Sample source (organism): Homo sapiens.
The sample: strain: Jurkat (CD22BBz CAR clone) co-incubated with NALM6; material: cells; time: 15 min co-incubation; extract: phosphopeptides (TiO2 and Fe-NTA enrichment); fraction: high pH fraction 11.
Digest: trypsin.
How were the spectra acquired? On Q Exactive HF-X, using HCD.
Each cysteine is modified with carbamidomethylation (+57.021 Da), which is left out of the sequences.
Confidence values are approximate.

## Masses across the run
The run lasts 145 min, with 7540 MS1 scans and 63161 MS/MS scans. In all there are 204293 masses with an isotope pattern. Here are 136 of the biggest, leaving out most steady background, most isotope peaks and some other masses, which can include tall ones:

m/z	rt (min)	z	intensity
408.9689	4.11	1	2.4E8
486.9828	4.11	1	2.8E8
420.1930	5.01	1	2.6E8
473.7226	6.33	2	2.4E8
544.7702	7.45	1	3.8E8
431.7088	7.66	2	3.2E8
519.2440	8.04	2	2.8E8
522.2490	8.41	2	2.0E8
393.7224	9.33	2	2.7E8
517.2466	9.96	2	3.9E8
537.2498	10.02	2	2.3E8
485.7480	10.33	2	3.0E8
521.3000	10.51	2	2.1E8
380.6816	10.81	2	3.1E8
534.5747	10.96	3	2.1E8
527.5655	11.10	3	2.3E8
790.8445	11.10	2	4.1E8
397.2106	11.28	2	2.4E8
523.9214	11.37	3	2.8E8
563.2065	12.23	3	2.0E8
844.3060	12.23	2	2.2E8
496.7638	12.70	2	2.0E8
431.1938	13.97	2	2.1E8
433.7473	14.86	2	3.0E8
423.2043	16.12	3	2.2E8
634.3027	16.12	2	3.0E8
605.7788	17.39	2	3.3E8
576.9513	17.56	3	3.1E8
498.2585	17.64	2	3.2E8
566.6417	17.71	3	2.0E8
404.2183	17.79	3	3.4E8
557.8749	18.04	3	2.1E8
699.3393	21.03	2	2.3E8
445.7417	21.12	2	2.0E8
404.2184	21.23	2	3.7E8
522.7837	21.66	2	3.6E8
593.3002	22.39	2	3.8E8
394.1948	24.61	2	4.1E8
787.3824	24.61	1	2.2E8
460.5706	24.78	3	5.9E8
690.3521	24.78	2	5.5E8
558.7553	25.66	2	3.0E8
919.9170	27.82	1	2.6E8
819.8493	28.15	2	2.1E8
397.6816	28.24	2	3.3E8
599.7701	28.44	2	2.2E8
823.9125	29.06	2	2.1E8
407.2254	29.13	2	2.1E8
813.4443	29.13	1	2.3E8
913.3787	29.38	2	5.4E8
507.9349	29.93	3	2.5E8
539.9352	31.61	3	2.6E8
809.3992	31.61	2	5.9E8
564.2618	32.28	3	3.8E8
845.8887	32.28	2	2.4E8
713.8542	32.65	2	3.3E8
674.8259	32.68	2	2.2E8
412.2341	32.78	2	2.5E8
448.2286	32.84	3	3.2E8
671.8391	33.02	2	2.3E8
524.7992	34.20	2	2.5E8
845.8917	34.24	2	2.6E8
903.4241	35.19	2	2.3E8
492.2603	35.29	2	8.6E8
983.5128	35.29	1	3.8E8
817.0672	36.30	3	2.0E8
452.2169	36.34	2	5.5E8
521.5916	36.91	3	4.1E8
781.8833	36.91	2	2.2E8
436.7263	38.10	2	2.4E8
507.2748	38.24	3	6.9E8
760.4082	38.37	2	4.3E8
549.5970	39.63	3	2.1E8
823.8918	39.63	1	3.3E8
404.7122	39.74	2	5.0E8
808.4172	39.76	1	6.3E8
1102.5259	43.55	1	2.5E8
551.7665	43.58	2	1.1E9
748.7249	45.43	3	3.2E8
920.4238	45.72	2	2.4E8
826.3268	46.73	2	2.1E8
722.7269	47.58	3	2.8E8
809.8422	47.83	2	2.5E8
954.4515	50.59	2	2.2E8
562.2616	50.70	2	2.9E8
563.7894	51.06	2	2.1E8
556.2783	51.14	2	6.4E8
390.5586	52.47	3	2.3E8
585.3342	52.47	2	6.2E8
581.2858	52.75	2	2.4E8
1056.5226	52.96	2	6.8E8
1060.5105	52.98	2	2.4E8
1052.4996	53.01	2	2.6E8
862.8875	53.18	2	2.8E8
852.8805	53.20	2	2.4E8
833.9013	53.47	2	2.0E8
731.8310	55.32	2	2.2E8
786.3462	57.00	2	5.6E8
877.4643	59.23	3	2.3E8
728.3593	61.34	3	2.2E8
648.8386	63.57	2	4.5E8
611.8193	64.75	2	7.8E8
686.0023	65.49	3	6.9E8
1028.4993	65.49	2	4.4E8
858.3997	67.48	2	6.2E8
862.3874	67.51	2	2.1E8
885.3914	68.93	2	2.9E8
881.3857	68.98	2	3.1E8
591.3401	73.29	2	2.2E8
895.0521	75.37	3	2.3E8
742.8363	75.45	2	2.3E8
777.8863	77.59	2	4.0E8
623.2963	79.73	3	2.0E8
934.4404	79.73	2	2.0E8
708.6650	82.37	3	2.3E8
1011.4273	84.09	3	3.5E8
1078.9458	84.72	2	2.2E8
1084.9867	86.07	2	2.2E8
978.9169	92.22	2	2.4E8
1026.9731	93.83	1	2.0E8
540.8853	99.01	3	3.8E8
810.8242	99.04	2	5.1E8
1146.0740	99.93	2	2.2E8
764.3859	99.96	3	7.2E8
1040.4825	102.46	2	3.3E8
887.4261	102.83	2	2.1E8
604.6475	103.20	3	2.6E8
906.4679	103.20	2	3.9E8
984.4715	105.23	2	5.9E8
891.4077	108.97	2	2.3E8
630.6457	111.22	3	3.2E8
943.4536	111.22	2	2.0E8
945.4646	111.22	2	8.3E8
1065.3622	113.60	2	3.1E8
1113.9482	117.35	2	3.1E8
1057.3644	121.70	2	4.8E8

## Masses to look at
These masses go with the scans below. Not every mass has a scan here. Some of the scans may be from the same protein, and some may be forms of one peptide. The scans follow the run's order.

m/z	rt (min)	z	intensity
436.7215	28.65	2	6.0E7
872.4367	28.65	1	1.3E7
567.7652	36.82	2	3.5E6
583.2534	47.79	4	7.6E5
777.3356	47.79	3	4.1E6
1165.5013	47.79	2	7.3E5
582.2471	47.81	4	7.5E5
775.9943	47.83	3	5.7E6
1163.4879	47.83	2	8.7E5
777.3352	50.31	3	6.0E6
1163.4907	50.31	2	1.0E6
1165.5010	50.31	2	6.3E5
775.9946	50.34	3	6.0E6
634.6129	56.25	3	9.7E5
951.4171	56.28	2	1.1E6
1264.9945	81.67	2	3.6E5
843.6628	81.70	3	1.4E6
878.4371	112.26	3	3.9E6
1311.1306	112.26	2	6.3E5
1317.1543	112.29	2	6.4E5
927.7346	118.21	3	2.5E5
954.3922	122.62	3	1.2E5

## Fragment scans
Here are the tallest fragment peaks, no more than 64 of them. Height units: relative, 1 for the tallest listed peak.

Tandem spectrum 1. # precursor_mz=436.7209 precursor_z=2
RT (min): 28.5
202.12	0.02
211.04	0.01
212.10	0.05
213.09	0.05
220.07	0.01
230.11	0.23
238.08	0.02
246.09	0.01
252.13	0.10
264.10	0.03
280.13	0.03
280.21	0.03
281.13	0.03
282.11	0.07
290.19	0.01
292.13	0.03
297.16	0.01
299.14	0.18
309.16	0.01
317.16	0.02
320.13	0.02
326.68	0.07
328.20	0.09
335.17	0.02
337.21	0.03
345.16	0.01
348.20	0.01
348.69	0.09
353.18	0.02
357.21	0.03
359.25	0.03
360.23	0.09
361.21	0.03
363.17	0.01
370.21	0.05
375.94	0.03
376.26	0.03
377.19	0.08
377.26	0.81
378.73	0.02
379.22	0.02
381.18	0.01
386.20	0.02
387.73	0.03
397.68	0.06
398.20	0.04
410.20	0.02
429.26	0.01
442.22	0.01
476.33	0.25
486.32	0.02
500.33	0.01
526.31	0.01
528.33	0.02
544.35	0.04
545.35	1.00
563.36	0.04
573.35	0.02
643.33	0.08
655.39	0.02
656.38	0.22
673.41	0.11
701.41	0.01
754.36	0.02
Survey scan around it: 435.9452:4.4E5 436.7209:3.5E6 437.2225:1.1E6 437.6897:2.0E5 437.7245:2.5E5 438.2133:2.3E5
Match: TQS(ph)VPVR(+6) (firm, 99%)
From: RAS protein activator like-3 (RASAL3, Q86YV0)
Fragment assignments:
202.12: a2
212.10: b2-H2O
213.09: b2-NH3
230.11: b2
280.21: y2
299.14: b3-H3PO4
337.21: y6-H3PO4 2+
359.25: y3-H2O
360.23: y3-NH3
377.19: y6-H2O 2+
377.26: y3
386.20: y6 2+
387.73: precursor-H3PO4 2+
398.20: b4-H3PO4
476.33: y4
545.35: y5-H3PO4
643.33: y5
673.41: y6-H3PO4
754.36: y6-NH3

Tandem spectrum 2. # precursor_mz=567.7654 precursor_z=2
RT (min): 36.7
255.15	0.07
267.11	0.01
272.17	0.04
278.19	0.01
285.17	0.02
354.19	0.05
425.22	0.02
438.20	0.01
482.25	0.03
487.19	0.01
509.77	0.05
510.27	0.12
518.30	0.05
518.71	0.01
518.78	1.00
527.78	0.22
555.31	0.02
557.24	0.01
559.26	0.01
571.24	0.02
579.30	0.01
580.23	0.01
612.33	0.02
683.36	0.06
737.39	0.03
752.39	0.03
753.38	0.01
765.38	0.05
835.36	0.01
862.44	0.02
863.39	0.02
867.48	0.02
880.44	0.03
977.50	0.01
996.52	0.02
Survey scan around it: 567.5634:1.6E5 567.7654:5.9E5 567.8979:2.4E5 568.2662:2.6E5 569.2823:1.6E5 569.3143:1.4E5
Match: RQS(ph)AGPWPR (firm, 99%)
From: RAS protein activator like-3 (RASAL3, Q86YV0)
Fragment assignments:
255.15: y2-NH3
272.17: y2
285.17: b2
354.19: b3-H3PO4
425.22: b4-H3PO4
482.25: b5-H3PO4
518.78: precursor-H3PO4 2+
555.31: y4
559.26: precursor-NH3 2+
579.30: b6-H3PO4
580.23: b5
612.33: y5
683.36: y6
752.39: y7-H3PO4
765.38: b7-H3PO4
862.44: b8-H3PO4
880.44: y8-H3PO4

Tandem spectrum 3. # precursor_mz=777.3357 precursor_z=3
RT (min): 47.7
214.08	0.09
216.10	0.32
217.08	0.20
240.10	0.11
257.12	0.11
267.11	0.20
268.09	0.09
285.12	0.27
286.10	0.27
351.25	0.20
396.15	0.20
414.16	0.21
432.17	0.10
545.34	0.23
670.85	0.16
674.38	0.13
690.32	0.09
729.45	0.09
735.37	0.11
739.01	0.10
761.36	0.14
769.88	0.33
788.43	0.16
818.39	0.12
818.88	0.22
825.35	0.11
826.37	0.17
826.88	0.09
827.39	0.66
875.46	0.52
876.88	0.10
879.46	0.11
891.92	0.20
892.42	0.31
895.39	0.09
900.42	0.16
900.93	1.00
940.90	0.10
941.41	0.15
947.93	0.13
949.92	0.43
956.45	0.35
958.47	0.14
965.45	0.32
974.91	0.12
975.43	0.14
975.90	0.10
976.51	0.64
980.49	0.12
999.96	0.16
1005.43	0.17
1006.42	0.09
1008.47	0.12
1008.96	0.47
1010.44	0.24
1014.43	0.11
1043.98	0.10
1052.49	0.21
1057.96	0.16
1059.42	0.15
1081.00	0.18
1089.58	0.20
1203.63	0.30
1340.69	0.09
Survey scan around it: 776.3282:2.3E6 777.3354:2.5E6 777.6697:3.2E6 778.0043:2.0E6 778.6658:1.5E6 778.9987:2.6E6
Match: AGSSEFDS(ph)EHNLTSNEGHSLK(+4) (firm, 99%)
From: RAS protein activator like-3 (RASAL3, Q86YV0)
Fragment assignments:
216.10: b3
217.08: internal-SE
267.11: internal-EH
285.12: b4-H2O
351.25: y3
414.16: b5-H2O
432.17: b5
545.34: y5
670.85: y12 2+
674.38: y6
735.37: y13 2+
769.88: y14-H3PO4 2+
788.43: y7
818.88: y14 2+
827.39: y15-H3PO4 2+
875.46: y8
900.93: y16-H3PO4 2+
940.90: y16-H2O 2+
941.41: y16-NH3 2+
949.92: y16 2+
965.45: y17-H3PO4 2+
976.51: y9
1005.43: y17-H2O 2+
1008.96: y18-H3PO4 2+
1014.43: y17 2+
1052.49: y19-H3PO4 2+
1057.96: y18 2+
1081.00: y20-H3PO4 2+
1089.58: y10
1203.63: y11
1340.69: y12

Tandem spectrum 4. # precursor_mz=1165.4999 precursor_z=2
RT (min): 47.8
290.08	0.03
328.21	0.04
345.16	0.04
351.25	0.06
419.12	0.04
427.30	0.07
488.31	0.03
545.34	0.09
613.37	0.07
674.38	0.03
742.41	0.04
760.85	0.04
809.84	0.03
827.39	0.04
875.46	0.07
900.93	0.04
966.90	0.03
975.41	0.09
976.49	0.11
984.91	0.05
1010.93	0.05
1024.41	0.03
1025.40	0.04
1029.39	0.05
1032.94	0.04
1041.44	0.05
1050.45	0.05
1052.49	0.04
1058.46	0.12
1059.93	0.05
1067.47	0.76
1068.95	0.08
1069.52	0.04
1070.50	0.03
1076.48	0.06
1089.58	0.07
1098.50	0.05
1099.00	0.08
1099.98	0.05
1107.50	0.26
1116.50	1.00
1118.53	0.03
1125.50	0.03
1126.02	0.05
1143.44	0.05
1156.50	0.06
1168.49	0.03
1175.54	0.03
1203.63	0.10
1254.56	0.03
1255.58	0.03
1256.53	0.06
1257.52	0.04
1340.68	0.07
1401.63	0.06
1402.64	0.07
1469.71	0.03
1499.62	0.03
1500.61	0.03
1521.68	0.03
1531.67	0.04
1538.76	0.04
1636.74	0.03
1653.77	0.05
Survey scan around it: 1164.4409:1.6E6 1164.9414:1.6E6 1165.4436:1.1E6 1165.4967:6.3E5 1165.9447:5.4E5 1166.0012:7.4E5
The same neutral mass as scan 3, in a different charge state and at about the same time. Recurring here: scan 3's y3, y5, y6, y8, y9, y10, y11 and y12.
Match: AGSSEFDS(ph)EHNLTSNEGHSLK(+4) (firm, 99%)
From: RAS protein activator like-3 (RASAL3, Q86YV0)
Fragment assignments:
351.25: y3
488.31: y4
545.34: y5
674.38: y6
827.39: y15-H3PO4 2+
875.46: y8
900.93: y16-H3PO4 2+
976.49: y9
984.91: b19-H3PO4 2+
1025.40: b19-NH3 2+
1029.39: b10-H3PO4
1041.44: b20-H3PO4 2+
1052.49: y19-H3PO4 2+
1089.58: y10
1116.50: precursor-H3PO4 2+
1143.44: b11-H3PO4
1156.50: precursor-H2O 2+
1203.63: y11
1256.53: b12-H3PO4
1340.68: y12
1469.71: y13
1538.76: y14-H3PO4
1636.74: y14
1653.77: y15-H3PO4

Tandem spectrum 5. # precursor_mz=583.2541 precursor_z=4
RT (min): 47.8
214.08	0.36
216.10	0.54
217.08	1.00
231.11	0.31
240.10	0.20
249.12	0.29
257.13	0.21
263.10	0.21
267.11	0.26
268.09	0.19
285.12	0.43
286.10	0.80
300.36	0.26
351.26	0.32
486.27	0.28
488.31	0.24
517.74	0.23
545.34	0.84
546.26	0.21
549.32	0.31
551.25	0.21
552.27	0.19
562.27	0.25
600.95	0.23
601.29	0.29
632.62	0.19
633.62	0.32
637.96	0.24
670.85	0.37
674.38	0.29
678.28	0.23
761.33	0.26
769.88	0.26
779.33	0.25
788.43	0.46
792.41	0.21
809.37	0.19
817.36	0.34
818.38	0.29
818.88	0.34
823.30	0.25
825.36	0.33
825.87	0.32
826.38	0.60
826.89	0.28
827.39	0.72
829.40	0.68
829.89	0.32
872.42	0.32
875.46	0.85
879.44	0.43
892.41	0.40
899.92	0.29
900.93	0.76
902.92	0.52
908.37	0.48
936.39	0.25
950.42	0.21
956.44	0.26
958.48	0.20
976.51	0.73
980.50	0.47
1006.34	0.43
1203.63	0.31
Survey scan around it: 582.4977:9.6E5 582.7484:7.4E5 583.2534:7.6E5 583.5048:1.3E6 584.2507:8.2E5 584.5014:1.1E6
The same neutral mass as scan 3, at another charge and at about the same time. Recurring here: scan 3's y3, y5, y6, y7, y8, y9, y11 and y12 2+.
Match: AGSSEFDS(ph)EHNLTSNEGHSLK(+4) (firm, 98%)
From: RAS protein activator like-3 (RASAL3, Q86YV0)
Fragment assignments:
216.10: b3
285.12: b4-H2O
351.26: y3
488.31: y4
545.34: y5
546.26: y14 3+
633.62: y16 3+
670.85: y12 2+
674.38: y6
769.88: y14-H3PO4 2+
788.43: y7
827.39: y15-H3PO4 2+
875.46: y8
900.93: y16-H3PO4 2+
976.51: y9
1203.63: y11

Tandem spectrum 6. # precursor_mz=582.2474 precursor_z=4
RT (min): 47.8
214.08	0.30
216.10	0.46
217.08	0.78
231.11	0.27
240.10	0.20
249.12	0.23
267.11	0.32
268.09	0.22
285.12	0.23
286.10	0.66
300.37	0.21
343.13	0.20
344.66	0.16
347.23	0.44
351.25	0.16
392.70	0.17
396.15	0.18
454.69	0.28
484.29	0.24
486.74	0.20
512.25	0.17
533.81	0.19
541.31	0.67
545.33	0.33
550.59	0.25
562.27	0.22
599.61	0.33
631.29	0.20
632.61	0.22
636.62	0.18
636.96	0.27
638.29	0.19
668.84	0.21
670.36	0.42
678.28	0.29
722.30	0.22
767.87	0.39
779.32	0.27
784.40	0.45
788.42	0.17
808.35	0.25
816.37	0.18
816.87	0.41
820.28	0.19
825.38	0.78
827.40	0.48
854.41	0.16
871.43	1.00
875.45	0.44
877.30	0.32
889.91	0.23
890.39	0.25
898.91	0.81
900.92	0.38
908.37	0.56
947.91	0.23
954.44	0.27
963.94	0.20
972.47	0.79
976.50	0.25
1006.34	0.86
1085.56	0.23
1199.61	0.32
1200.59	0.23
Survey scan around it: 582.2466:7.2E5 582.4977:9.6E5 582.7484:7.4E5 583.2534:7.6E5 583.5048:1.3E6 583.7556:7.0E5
Compared with scan 4, this peptide measures about 4.02 Da lighter. Shifted by that mass: scan 4's y3 to 347.23, y4 to 484.29, y5 to 541.31, y6 to 670.36, y8 to 871.43.
Match: AGSSEFDS(ph)EHNLTSNEGHSLK (firm, 99%)
From: RAS protein activator like-3 (RASAL3, Q86YV0)
Fragment assignments:
216.10: b3
285.12: b4-H2O
347.23: y3
392.70: y7 2+
484.29: y4
486.74: y9 2+
541.31: y5
668.84: y12 2+
670.36: y6
767.87: y14-H3PO4 2+
784.40: y7
808.35: y14-NH3 2+
825.38: y15-H3PO4 2+
871.43: y8
898.91: y16-H3PO4 2+
947.91: y16 2+
972.47: y9
1085.56: y10
1199.61: y11

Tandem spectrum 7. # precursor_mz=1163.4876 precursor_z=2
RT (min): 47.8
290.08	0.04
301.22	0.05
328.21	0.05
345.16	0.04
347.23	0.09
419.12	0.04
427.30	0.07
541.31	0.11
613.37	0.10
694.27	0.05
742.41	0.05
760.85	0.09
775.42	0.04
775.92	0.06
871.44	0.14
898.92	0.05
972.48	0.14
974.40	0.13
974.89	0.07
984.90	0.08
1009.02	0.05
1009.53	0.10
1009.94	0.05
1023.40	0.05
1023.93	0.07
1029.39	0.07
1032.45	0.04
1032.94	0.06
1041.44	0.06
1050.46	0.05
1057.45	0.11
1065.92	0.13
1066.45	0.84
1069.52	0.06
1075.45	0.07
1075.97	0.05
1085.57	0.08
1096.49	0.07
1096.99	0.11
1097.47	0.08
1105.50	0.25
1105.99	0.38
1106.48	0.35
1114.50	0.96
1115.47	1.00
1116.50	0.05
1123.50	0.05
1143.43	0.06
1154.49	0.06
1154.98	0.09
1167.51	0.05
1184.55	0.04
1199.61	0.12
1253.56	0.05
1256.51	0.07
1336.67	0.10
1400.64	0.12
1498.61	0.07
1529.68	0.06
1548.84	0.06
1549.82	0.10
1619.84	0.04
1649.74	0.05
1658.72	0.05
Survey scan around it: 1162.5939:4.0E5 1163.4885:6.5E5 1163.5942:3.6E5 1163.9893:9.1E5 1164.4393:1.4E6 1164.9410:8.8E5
The same neutral mass as scan 6, in a different charge state and at about the same time. The peaks in common include scan 6's y3, y5, y8, y9, y10 and y11.
Match: AGSSEFDS(ph)EHNLTSNEGHSLK (good, 95%)
From: RAS protein activator like-3 (RASAL3, Q86YV0)
Fragment assignments:
347.23: y3
541.31: y5
694.27: b7
871.44: y8
898.92: y16-H3PO4 2+
972.48: y9
984.90: b19-H3PO4 2+
1029.39: b10-H3PO4
1041.44: b20-H3PO4 2+
1050.46: y19-H3PO4 2+
1085.57: y10
1114.50: precursor-H3PO4 2+
1143.43: b11-H3PO4
1154.49: precursor-H2O 2+
1154.98: precursor-NH3 2+
1199.61: y11
1256.51: b12-H3PO4
1336.67: y12
1649.74: y15-H3PO4

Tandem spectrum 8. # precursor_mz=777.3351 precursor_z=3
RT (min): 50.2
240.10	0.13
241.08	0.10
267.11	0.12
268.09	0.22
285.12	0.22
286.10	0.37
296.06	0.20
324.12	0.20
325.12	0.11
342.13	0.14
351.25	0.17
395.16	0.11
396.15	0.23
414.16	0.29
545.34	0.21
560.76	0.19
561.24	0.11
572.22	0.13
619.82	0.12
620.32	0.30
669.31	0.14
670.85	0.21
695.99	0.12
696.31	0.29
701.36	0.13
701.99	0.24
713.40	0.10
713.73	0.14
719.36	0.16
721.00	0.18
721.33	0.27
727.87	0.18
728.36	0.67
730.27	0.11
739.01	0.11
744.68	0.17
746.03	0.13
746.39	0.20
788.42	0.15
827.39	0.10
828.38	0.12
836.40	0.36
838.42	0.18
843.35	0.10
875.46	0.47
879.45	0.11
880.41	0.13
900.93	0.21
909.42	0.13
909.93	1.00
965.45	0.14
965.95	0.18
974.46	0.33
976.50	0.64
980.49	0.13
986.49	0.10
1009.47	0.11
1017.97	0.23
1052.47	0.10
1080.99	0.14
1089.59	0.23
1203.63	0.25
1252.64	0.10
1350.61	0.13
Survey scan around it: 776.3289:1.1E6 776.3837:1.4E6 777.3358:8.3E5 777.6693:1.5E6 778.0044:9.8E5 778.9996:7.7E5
Same neutral mass as scan 4, at another charge, but 2 min later. A modification may sit on another residue here, which would move the fragments between the two sites. Recurring here: that scan's y3, y5, y8, y9, y10 and y11.
Match: AGS(ph)SEFDSEHNLTSNEGHSLK(+4) (good, 90%) or AGSS(ph)EFDSEHNLTSNEGHSLK(+4) (speculative, 10%)
Localization is not certain.
From: RAS protein activator like-3 (RASAL3, Q86YV0)
Fragment assignments under the best match:
267.11: internal-EH
285.12: b4-H3PO4
296.06: b3
351.25: y3
414.16: b5-H3PO4
545.34: y5
561.24: b6-H3PO4
572.22: b11-H3PO4 2+
670.85: y12 2+
744.68: precursor-H3PO4 3+
788.42: y7
827.39: y15-H2O 2+
836.40: y15 2+
875.46: y8
900.93: y16-H2O 2+
909.93: y16 2+
965.45: y17-H2O 2+
965.95: y17-H2O 2+ 13C
974.46: y17 2+
976.50: y9
1017.97: y18 2+
1080.99: y20-H3PO4 2+
1089.59: y10
1203.63: y11

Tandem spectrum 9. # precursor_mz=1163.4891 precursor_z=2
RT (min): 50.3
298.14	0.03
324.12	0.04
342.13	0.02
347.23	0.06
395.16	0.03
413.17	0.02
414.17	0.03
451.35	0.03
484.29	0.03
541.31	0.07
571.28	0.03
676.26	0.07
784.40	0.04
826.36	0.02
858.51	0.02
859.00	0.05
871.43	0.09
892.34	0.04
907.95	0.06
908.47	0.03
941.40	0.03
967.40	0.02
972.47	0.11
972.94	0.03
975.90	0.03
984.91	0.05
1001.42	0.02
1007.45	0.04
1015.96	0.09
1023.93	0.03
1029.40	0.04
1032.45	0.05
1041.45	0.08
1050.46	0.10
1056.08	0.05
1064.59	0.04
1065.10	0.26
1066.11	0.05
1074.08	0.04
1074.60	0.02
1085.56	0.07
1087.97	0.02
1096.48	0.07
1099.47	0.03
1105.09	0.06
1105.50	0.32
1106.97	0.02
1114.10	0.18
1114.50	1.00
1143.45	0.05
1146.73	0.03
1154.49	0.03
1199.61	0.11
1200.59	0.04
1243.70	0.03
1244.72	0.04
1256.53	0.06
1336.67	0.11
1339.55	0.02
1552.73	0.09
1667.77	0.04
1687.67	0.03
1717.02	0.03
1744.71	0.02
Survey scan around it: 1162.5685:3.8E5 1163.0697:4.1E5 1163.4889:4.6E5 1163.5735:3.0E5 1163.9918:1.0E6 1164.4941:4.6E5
Same precursor as scan 7, but 3 min later. A modification may sit on another residue here, which would move the fragments between the two sites. The peaks in common include scan 7's y3, y5, y8, y9, y10, y11 and y12.
Match: AGS(ph)SEFDSEHNLTSNEGHSLK (good, 90%) or AGSS(ph)EFDSEHNLTSNEGHSLK (speculative, 10%)
Localization is not certain.
From: RAS protein activator like-3 (RASAL3, Q86YV0)
Fragment assignments under the best match:
347.23: y3
414.17: b5-H3PO4
484.29: y4
541.31: y5
676.26: b7-H3PO4
784.40: y7
871.43: y8
892.34: b9-H3PO4
941.40: b18-H3PO4 2+
972.47: y9
984.91: b19-H3PO4 2+
1007.45: y18-NH3 2+
1015.96: y18 2+
1029.40: b10-H3PO4
1041.45: b20-H3PO4 2+
1050.46: y19-H3PO4 2+
1085.56: y10
1114.50: precursor-H3PO4 2+
1143.45: b11-H3PO4
1154.49: precursor-H2O 2+
1199.61: y11
1256.53: b12-H3PO4
1336.67: y12
1552.73: y14
1667.77: y15
1744.71: b17-H3PO4

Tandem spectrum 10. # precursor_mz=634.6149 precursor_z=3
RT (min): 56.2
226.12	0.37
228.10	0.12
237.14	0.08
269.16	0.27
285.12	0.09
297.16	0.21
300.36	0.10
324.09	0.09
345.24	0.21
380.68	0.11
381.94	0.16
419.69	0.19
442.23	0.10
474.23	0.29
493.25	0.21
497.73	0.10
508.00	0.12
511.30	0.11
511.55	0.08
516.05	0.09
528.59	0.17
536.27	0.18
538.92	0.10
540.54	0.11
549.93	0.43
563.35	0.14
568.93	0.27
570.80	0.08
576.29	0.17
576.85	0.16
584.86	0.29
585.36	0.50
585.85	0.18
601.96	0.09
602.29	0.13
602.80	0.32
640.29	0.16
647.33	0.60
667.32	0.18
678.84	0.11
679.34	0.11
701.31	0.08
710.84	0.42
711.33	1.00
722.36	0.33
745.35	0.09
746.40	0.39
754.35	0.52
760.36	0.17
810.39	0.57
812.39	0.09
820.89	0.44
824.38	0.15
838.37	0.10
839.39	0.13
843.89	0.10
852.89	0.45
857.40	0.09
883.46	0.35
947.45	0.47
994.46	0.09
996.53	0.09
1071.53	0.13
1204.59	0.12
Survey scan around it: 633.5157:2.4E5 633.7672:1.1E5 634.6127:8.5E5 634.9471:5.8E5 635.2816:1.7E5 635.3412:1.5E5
Match: VGS(ph)ASSEGSIHVAM(ox)GNFR (good, 95%)
From: RAS protein activator like-3 (RASAL3, Q86YV0)
Fragment assignments:
226.12: b3-H3PO4
237.14: internal-HV
297.16: b4-H3PO4
324.09: b3
442.23: y8-CH4SO 2+
474.23: y8 2+
493.25: y4
497.73: b11-H3PO4 2+
570.80: y11-CH4SO 2+
601.96: precursor-H3PO4 3+
602.80: y11 2+
640.29: y5
647.33: y6-CH4SO
667.32: y12 2+
678.84: y13-CH4SO 2+
679.34: y13-CH4SO 2+ 13C
710.84: y13 2+
711.33: y6
722.36: y14-CH4SO 2+
745.35: y14-H2O 2+
746.40: y7-CH4SO
754.35: y14 2+
810.39: y7
824.38: y16-H3PO4 2+
852.89: y17-H3PO4 2+
857.40: b10-H3PO4
883.46: y8-CH4SO
947.45: y8
994.46: b11-H3PO4
1204.59: y11

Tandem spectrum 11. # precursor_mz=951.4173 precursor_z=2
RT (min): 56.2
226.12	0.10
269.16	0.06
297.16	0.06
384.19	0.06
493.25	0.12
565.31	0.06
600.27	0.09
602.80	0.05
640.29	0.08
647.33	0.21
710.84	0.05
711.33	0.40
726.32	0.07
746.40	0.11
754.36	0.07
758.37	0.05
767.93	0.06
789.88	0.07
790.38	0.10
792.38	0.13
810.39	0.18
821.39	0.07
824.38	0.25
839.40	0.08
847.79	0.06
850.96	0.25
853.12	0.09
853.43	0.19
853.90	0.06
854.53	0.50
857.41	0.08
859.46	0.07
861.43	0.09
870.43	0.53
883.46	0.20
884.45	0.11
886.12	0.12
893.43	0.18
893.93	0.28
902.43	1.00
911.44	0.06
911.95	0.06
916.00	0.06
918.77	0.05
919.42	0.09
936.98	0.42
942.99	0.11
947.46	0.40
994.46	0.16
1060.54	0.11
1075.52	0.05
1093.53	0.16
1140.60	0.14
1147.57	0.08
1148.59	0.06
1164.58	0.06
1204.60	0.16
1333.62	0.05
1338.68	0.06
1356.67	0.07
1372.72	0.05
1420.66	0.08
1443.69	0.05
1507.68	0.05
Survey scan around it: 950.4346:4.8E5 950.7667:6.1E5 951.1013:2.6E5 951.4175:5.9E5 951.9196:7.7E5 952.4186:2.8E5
Same neutral mass as scan 10, in a different charge state and at about the same time. The peaks in common include scan 10's y5, y6, y7, y8, y11, y11 2+, y13 2+ and y14 2+.
Match: VGS(ph)ASSEGSIHVAM(ox)GNFR (firm, 98%)
From: RAS protein activator like-3 (RASAL3, Q86YV0)
Fragment assignments:
226.12: b3-H3PO4
297.16: b4-H3PO4
384.19: b5-H3PO4
493.25: y4
600.27: b7-H3PO4
602.80: y11 2+
640.29: y5
647.33: y6-CH4SO
710.84: y13 2+
711.33: y6
746.40: y7-CH4SO
754.36: y14 2+
789.88: y15 2+
790.38: y15 2+ 13C
810.39: y7
824.38: y16-H3PO4 2+
857.41: b10-H3PO4
883.46: y8-CH4SO
902.43: precursor-H3PO4 2+
919.42: precursor-CH4SO 2+
947.46: y8
994.46: b11-H3PO4
1060.54: y9
1093.53: b12-H3PO4
1140.60: y11-CH4SO
1147.57: y10
1164.58: b13-H3PO4
1204.60: y11
1333.62: y12
1356.67: y13-CH4SO
1420.66: y13
1507.68: y14

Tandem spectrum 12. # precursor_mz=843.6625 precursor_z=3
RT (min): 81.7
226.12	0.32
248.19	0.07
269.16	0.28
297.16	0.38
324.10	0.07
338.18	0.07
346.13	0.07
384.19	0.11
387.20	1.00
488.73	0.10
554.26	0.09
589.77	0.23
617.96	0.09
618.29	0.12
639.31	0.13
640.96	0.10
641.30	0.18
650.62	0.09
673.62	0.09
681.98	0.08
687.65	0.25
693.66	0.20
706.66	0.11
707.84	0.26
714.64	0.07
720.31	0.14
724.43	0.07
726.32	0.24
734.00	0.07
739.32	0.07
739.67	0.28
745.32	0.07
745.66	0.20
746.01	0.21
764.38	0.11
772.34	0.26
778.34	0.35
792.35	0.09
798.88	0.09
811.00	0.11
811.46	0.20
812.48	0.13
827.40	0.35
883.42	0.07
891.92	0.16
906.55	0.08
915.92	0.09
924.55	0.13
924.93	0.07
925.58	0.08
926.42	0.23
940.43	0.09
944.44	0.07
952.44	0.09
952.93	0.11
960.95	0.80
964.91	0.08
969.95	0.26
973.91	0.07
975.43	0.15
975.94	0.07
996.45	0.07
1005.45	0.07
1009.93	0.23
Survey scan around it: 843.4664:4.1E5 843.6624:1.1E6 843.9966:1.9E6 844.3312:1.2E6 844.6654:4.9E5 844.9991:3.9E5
Match: VGS(ph)ASS(ph)EGS(ph)IHVAMGNFRDPDR (good, 85%) or VGSAS(ph)S(ph)EGS(ph)IHVAMGNFRDPDR (speculative, 10%)
Localization is not certain.
From: RAS protein activator like-3 (RASAL3, Q86YV0)
Fragment assignments under the best match:
226.12: b3-H3PO4
297.16: b4-H3PO4
324.10: b3
384.19: b5-H3PO4
387.20: y3
488.73: y8 2+
554.26: y9 2+
589.77: y10 2+
639.31: y11 2+
641.30: y5-NH3
707.84: y12 2+
764.38: y13 2+
798.88: y14-H3PO4 2+
811.00: precursor-H3PO4 3+
827.40: y15-H3PO4 2+
891.92: y16-H3PO4 2+
975.43: y17-H3PO4 2+

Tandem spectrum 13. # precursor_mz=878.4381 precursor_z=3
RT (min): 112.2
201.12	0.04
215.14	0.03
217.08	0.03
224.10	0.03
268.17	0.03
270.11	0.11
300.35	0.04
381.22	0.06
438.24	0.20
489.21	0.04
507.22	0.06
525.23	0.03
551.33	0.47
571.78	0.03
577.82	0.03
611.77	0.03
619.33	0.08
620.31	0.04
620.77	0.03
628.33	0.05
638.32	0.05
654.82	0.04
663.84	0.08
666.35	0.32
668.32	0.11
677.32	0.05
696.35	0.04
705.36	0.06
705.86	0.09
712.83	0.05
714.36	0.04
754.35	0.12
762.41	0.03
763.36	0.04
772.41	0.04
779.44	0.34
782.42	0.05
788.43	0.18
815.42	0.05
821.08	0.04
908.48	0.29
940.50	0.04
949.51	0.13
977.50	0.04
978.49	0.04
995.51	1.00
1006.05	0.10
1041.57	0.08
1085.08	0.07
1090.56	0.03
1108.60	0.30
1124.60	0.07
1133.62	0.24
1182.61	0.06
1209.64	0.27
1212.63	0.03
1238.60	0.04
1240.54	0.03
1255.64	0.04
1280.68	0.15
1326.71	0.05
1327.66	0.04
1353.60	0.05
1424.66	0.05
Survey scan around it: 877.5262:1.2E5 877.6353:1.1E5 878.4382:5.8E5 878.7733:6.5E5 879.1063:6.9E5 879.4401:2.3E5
Match: DGPPSALGS(ph)R(+6)ESLATLSELDLGAER(+6) (fair, 80%) or DGPPSALGSR(+6)ES(ph)LATLSELDLGAER(+6) (speculative, 15%)
Localization is not certain.
From: RAS protein activator like-3 (RASAL3, Q86YV0)
Fragment assignments under the best match:
201.12: internal-SL
215.14: internal-TL
217.08: internal-ES
270.11: b3
381.22: y3
438.24: y4
507.22: b6-H2O
525.23: b6
551.33: y5
571.78: b12-H3PO4 2+
611.77: b12-H2O 2+
620.31: b7-H2O
620.77: b12 2+
628.33: b13-H3PO4 2+
638.32: b7
663.84: b14-H3PO4 2+
666.35: y6
677.32: b13 2+
712.83: b14 2+
714.36: b15-H3PO4 2+
754.35: b15-H2O 2+
762.41: y7-NH3
763.36: b15 2+
779.44: y7
821.08: y23 3+
908.48: y8
949.51: y18-H3PO4 2+
977.50: y9-H2O
978.49: y9-NH3
995.51: y9
1006.05: y19-H3PO4 2+
1041.57: y20-H3PO4 2+
1085.08: y21-H3PO4 2+
1090.56: y20 2+
1108.60: y10
1133.62: y22-H3PO4 2+
1182.61: y22 2+
1209.64: y11
1240.54: b12
1255.64: b13-H3PO4
1280.68: y12
1353.60: b13
1424.66: b14

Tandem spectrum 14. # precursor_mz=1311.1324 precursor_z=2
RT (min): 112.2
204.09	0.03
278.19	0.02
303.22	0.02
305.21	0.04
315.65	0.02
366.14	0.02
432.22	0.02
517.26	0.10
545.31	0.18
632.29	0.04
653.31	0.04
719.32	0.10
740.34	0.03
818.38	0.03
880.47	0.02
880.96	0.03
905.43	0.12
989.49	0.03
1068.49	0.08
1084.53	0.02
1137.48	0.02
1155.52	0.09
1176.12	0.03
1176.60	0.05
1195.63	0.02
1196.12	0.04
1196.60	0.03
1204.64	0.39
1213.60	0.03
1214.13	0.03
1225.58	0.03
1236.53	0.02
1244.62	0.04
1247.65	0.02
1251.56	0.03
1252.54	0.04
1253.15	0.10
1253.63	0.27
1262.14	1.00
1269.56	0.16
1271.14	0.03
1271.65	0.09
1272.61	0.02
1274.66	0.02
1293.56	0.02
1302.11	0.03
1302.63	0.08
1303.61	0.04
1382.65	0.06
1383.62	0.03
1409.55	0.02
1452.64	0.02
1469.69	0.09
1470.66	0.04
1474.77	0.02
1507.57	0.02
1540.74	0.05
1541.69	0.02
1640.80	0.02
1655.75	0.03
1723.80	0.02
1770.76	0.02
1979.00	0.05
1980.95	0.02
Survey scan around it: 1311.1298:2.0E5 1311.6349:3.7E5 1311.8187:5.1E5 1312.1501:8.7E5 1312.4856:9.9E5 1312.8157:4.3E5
Match: DGPPSALGS(ph)RESLATLSELDLGAER (tentative, 60%) or DGPPS(ph)ALGSRESLATLSELDLGAER (speculative, 25%)
Localization is not certain.
From: RAS protein activator like-3 (RASAL3, Q86YV0)
Fragment assignments under the best match:
432.22: y4
545.31: y5
880.47: y16 2+
880.96: y16 2+ 13C
989.49: y9
1084.53: y20 2+
1176.12: y23-H3PO4 2+
1204.64: y24-H3PO4 2+
1244.62: y24-H2O 2+
1253.63: y24 2+
1262.14: precursor-H3PO4 2+
1274.66: y12
1302.11: precursor-H2O 2+
1302.63: precursor-NH3 2+
1474.77: y14
1979.00: b20-H3PO4

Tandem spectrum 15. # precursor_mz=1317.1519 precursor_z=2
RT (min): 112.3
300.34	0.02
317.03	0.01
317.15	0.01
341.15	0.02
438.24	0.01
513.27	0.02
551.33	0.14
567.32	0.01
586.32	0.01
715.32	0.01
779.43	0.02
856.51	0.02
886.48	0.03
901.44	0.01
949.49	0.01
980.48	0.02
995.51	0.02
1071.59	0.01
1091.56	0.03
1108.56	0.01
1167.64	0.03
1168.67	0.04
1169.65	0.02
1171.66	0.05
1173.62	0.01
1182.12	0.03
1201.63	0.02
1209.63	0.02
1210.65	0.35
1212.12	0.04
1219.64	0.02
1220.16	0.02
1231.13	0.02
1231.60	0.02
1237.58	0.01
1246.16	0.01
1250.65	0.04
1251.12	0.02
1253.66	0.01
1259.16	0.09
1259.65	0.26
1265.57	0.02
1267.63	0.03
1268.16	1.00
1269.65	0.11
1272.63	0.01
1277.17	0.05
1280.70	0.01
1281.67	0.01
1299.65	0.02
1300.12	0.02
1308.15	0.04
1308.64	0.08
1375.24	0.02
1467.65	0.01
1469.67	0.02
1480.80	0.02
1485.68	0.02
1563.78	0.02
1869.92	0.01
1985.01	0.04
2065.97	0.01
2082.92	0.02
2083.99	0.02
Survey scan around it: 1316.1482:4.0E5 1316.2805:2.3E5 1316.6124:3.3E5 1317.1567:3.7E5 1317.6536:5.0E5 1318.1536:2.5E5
Match: DGPPS(ph)ALGSR(+6)ESLATLSELDLGAER(+6) (tentative, 50%) or DGPPSALGS(ph)R(+6)ESLATLSELDLGAER(+6) (tentative, 40%)
Localization is not certain.
From: RAS protein activator like-3 (RASAL3, Q86YV0)
Fragment assignments under the best match:
438.24: y4
551.33: y5
779.43: y7
886.48: y16 2+
949.49: y18-H2O 2+
995.51: y9
1091.56: y10-NH3
1182.12: y23-H3PO4 2+
1209.63: y11
1210.65: y24-H3PO4 2+
1231.13: y23 2+
1250.65: y24-H2O 2+
1251.12: y24-NH3 2+
1259.65: y24 2+
1268.16: precursor-H3PO4 2+
1280.70: y12
1308.15: precursor-H2O 2+
1308.64: precursor-NH3 2+
1480.80: y14
1985.01: b20-H3PO4
2065.97: b20-NH3

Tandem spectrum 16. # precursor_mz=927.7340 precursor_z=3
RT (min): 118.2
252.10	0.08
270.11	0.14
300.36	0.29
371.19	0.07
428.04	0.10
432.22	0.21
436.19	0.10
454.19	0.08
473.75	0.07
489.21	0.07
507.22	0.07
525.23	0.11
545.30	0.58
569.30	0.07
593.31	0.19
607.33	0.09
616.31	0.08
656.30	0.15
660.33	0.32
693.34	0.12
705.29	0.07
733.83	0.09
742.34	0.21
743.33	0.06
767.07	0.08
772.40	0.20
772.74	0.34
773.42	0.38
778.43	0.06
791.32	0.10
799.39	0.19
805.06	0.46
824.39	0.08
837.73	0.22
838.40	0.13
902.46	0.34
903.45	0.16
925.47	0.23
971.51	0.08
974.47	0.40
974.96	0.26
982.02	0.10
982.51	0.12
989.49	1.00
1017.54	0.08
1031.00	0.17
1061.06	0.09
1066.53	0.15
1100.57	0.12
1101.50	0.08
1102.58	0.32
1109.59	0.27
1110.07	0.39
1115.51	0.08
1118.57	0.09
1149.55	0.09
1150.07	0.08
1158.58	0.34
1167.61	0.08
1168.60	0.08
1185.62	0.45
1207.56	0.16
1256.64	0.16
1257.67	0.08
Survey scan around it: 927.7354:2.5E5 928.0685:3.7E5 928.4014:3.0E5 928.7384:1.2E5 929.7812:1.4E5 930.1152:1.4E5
Match: DGPPSALGS(ph)RES(ph)LAT(ph)LSELDLGAER (good, 85%) or none of these (speculative, 15%)
From: RAS protein activator like-3 (RASAL3, Q86YV0)
Fragment assignments:
252.10: b3-H2O
270.11: b3
371.19: internal-LGAE
432.22: y4
436.19: b5-H2O
454.19: b5
507.22: b6-H2O
525.23: b6
545.30: y5
593.31: y11-H3PO4 2+
660.33: y6
773.42: y7
791.32: b15-H3PO4 2+
902.46: y8
989.49: y9
1102.58: y10
1115.51: y20-H3PO4 2+
1185.62: y11-H3PO4
1207.56: y22-H3PO4 2+
1256.64: y12-H3PO4

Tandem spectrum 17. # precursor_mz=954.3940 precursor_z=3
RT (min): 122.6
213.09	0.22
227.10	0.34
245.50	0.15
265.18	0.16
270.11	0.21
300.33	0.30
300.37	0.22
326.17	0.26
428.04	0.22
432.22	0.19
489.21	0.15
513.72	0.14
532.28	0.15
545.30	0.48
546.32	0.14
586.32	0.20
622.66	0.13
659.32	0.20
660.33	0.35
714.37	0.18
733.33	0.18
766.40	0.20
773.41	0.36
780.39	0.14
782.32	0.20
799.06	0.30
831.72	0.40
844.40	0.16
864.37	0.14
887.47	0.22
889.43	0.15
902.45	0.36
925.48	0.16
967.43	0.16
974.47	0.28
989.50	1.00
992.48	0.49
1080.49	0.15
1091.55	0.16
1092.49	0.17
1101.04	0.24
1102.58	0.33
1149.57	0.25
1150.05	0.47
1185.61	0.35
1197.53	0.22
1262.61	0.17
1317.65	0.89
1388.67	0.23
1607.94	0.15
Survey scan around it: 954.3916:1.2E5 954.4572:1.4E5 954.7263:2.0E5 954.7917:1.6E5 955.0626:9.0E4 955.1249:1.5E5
Compared with scan 16, this peptide measures about 79.98 Da heavier. Recurring here: that scan's b3, y4, y5, y6, y7, y8, y9 and y10.
Match: DGPPS(ph)ALGS(ph)RES(ph)LAT(ph)LSELDLGAER (fair, 75%) or none of these (speculative, 25%)
From: RAS protein activator like-3 (RASAL3, Q86YV0), if the peptide is right
Fragment assignments:
270.11: b3
432.22: y4
545.30: y5
660.33: y6
773.41: y7
902.45: y8
989.50: y9
1102.58: y10
1185.61: y11-H3PO4

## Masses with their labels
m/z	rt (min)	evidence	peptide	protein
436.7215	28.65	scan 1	TQS(ph)VPVR(+6)	RASAL3
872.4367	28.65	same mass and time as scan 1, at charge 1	TQS(ph)VPVR(+6)	RASAL3
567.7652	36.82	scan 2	RQS(ph)AGPWPR	RASAL3
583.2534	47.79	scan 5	AGSSEFDS(ph)EHNLTSNEGHSLK(+4)	RASAL3
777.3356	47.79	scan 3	AGSSEFDS(ph)EHNLTSNEGHSLK(+4)	RASAL3
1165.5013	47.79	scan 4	AGSSEFDS(ph)EHNLTSNEGHSLK(+4)	RASAL3
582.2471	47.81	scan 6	AGSSEFDS(ph)EHNLTSNEGHSLK	RASAL3
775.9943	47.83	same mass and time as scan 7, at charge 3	AGSSEFDS(ph)EHNLTSNEGHSLK	RASAL3
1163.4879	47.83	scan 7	AGSSEFDS(ph)EHNLTSNEGHSLK	RASAL3
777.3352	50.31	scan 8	AGS(ph)SEFDSEHNLTSNEGHSLK(+4) (site uncertain)	RASAL3
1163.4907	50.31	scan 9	AGS(ph)SEFDSEHNLTSNEGHSLK (site uncertain)	RASAL3
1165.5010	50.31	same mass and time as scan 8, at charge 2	AGS(ph)SEFDSEHNLTSNEGHSLK(+4) (site uncertain)	RASAL3
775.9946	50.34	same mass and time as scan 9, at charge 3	AGS(ph)SEFDSEHNLTSNEGHSLK (site uncertain)	RASAL3
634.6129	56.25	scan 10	VGS(ph)ASSEGSIHVAM(ox)GNFR	RASAL3
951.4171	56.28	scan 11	VGS(ph)ASSEGSIHVAM(ox)GNFR	RASAL3
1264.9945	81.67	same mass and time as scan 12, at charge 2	VGS(ph)ASS(ph)EGS(ph)IHVAMGNFRDPDR (site uncertain)	RASAL3
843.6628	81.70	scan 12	VGS(ph)ASS(ph)EGS(ph)IHVAMGNFRDPDR (site uncertain)	RASAL3
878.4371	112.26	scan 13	DGPPSALGS(ph)R(+6)ESLATLSELDLGAER(+6) (site uncertain)	RASAL3
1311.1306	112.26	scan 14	DGPPSALGS(ph)RESLATLSELDLGAER (site uncertain)	RASAL3
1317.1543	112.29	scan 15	DGPPS(ph)ALGSR(+6)ESLATLSELDLGAER(+6) (site uncertain)	RASAL3
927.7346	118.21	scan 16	DGPPSALGS(ph)RES(ph)LAT(ph)LSELDLGAER	RASAL3
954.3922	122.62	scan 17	DGPPS(ph)ALGS(ph)RES(ph)LAT(ph)LSELDLGAER (uncertain)	RASAL3, if the peptide is right

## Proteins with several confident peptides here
- Scans 1, 2, 3, 4, 5, 6, 7, 8, 9, 10, 11, 12, 13, 14, 15 and 16: 6 peptides of RAS protein activator like-3 (RASAL3, Q86YV0). These scans cover residues 162-183, 220-244, 817-823, 829-837 and 942-962 of its 1011 residues. Scan 17 may belong here too.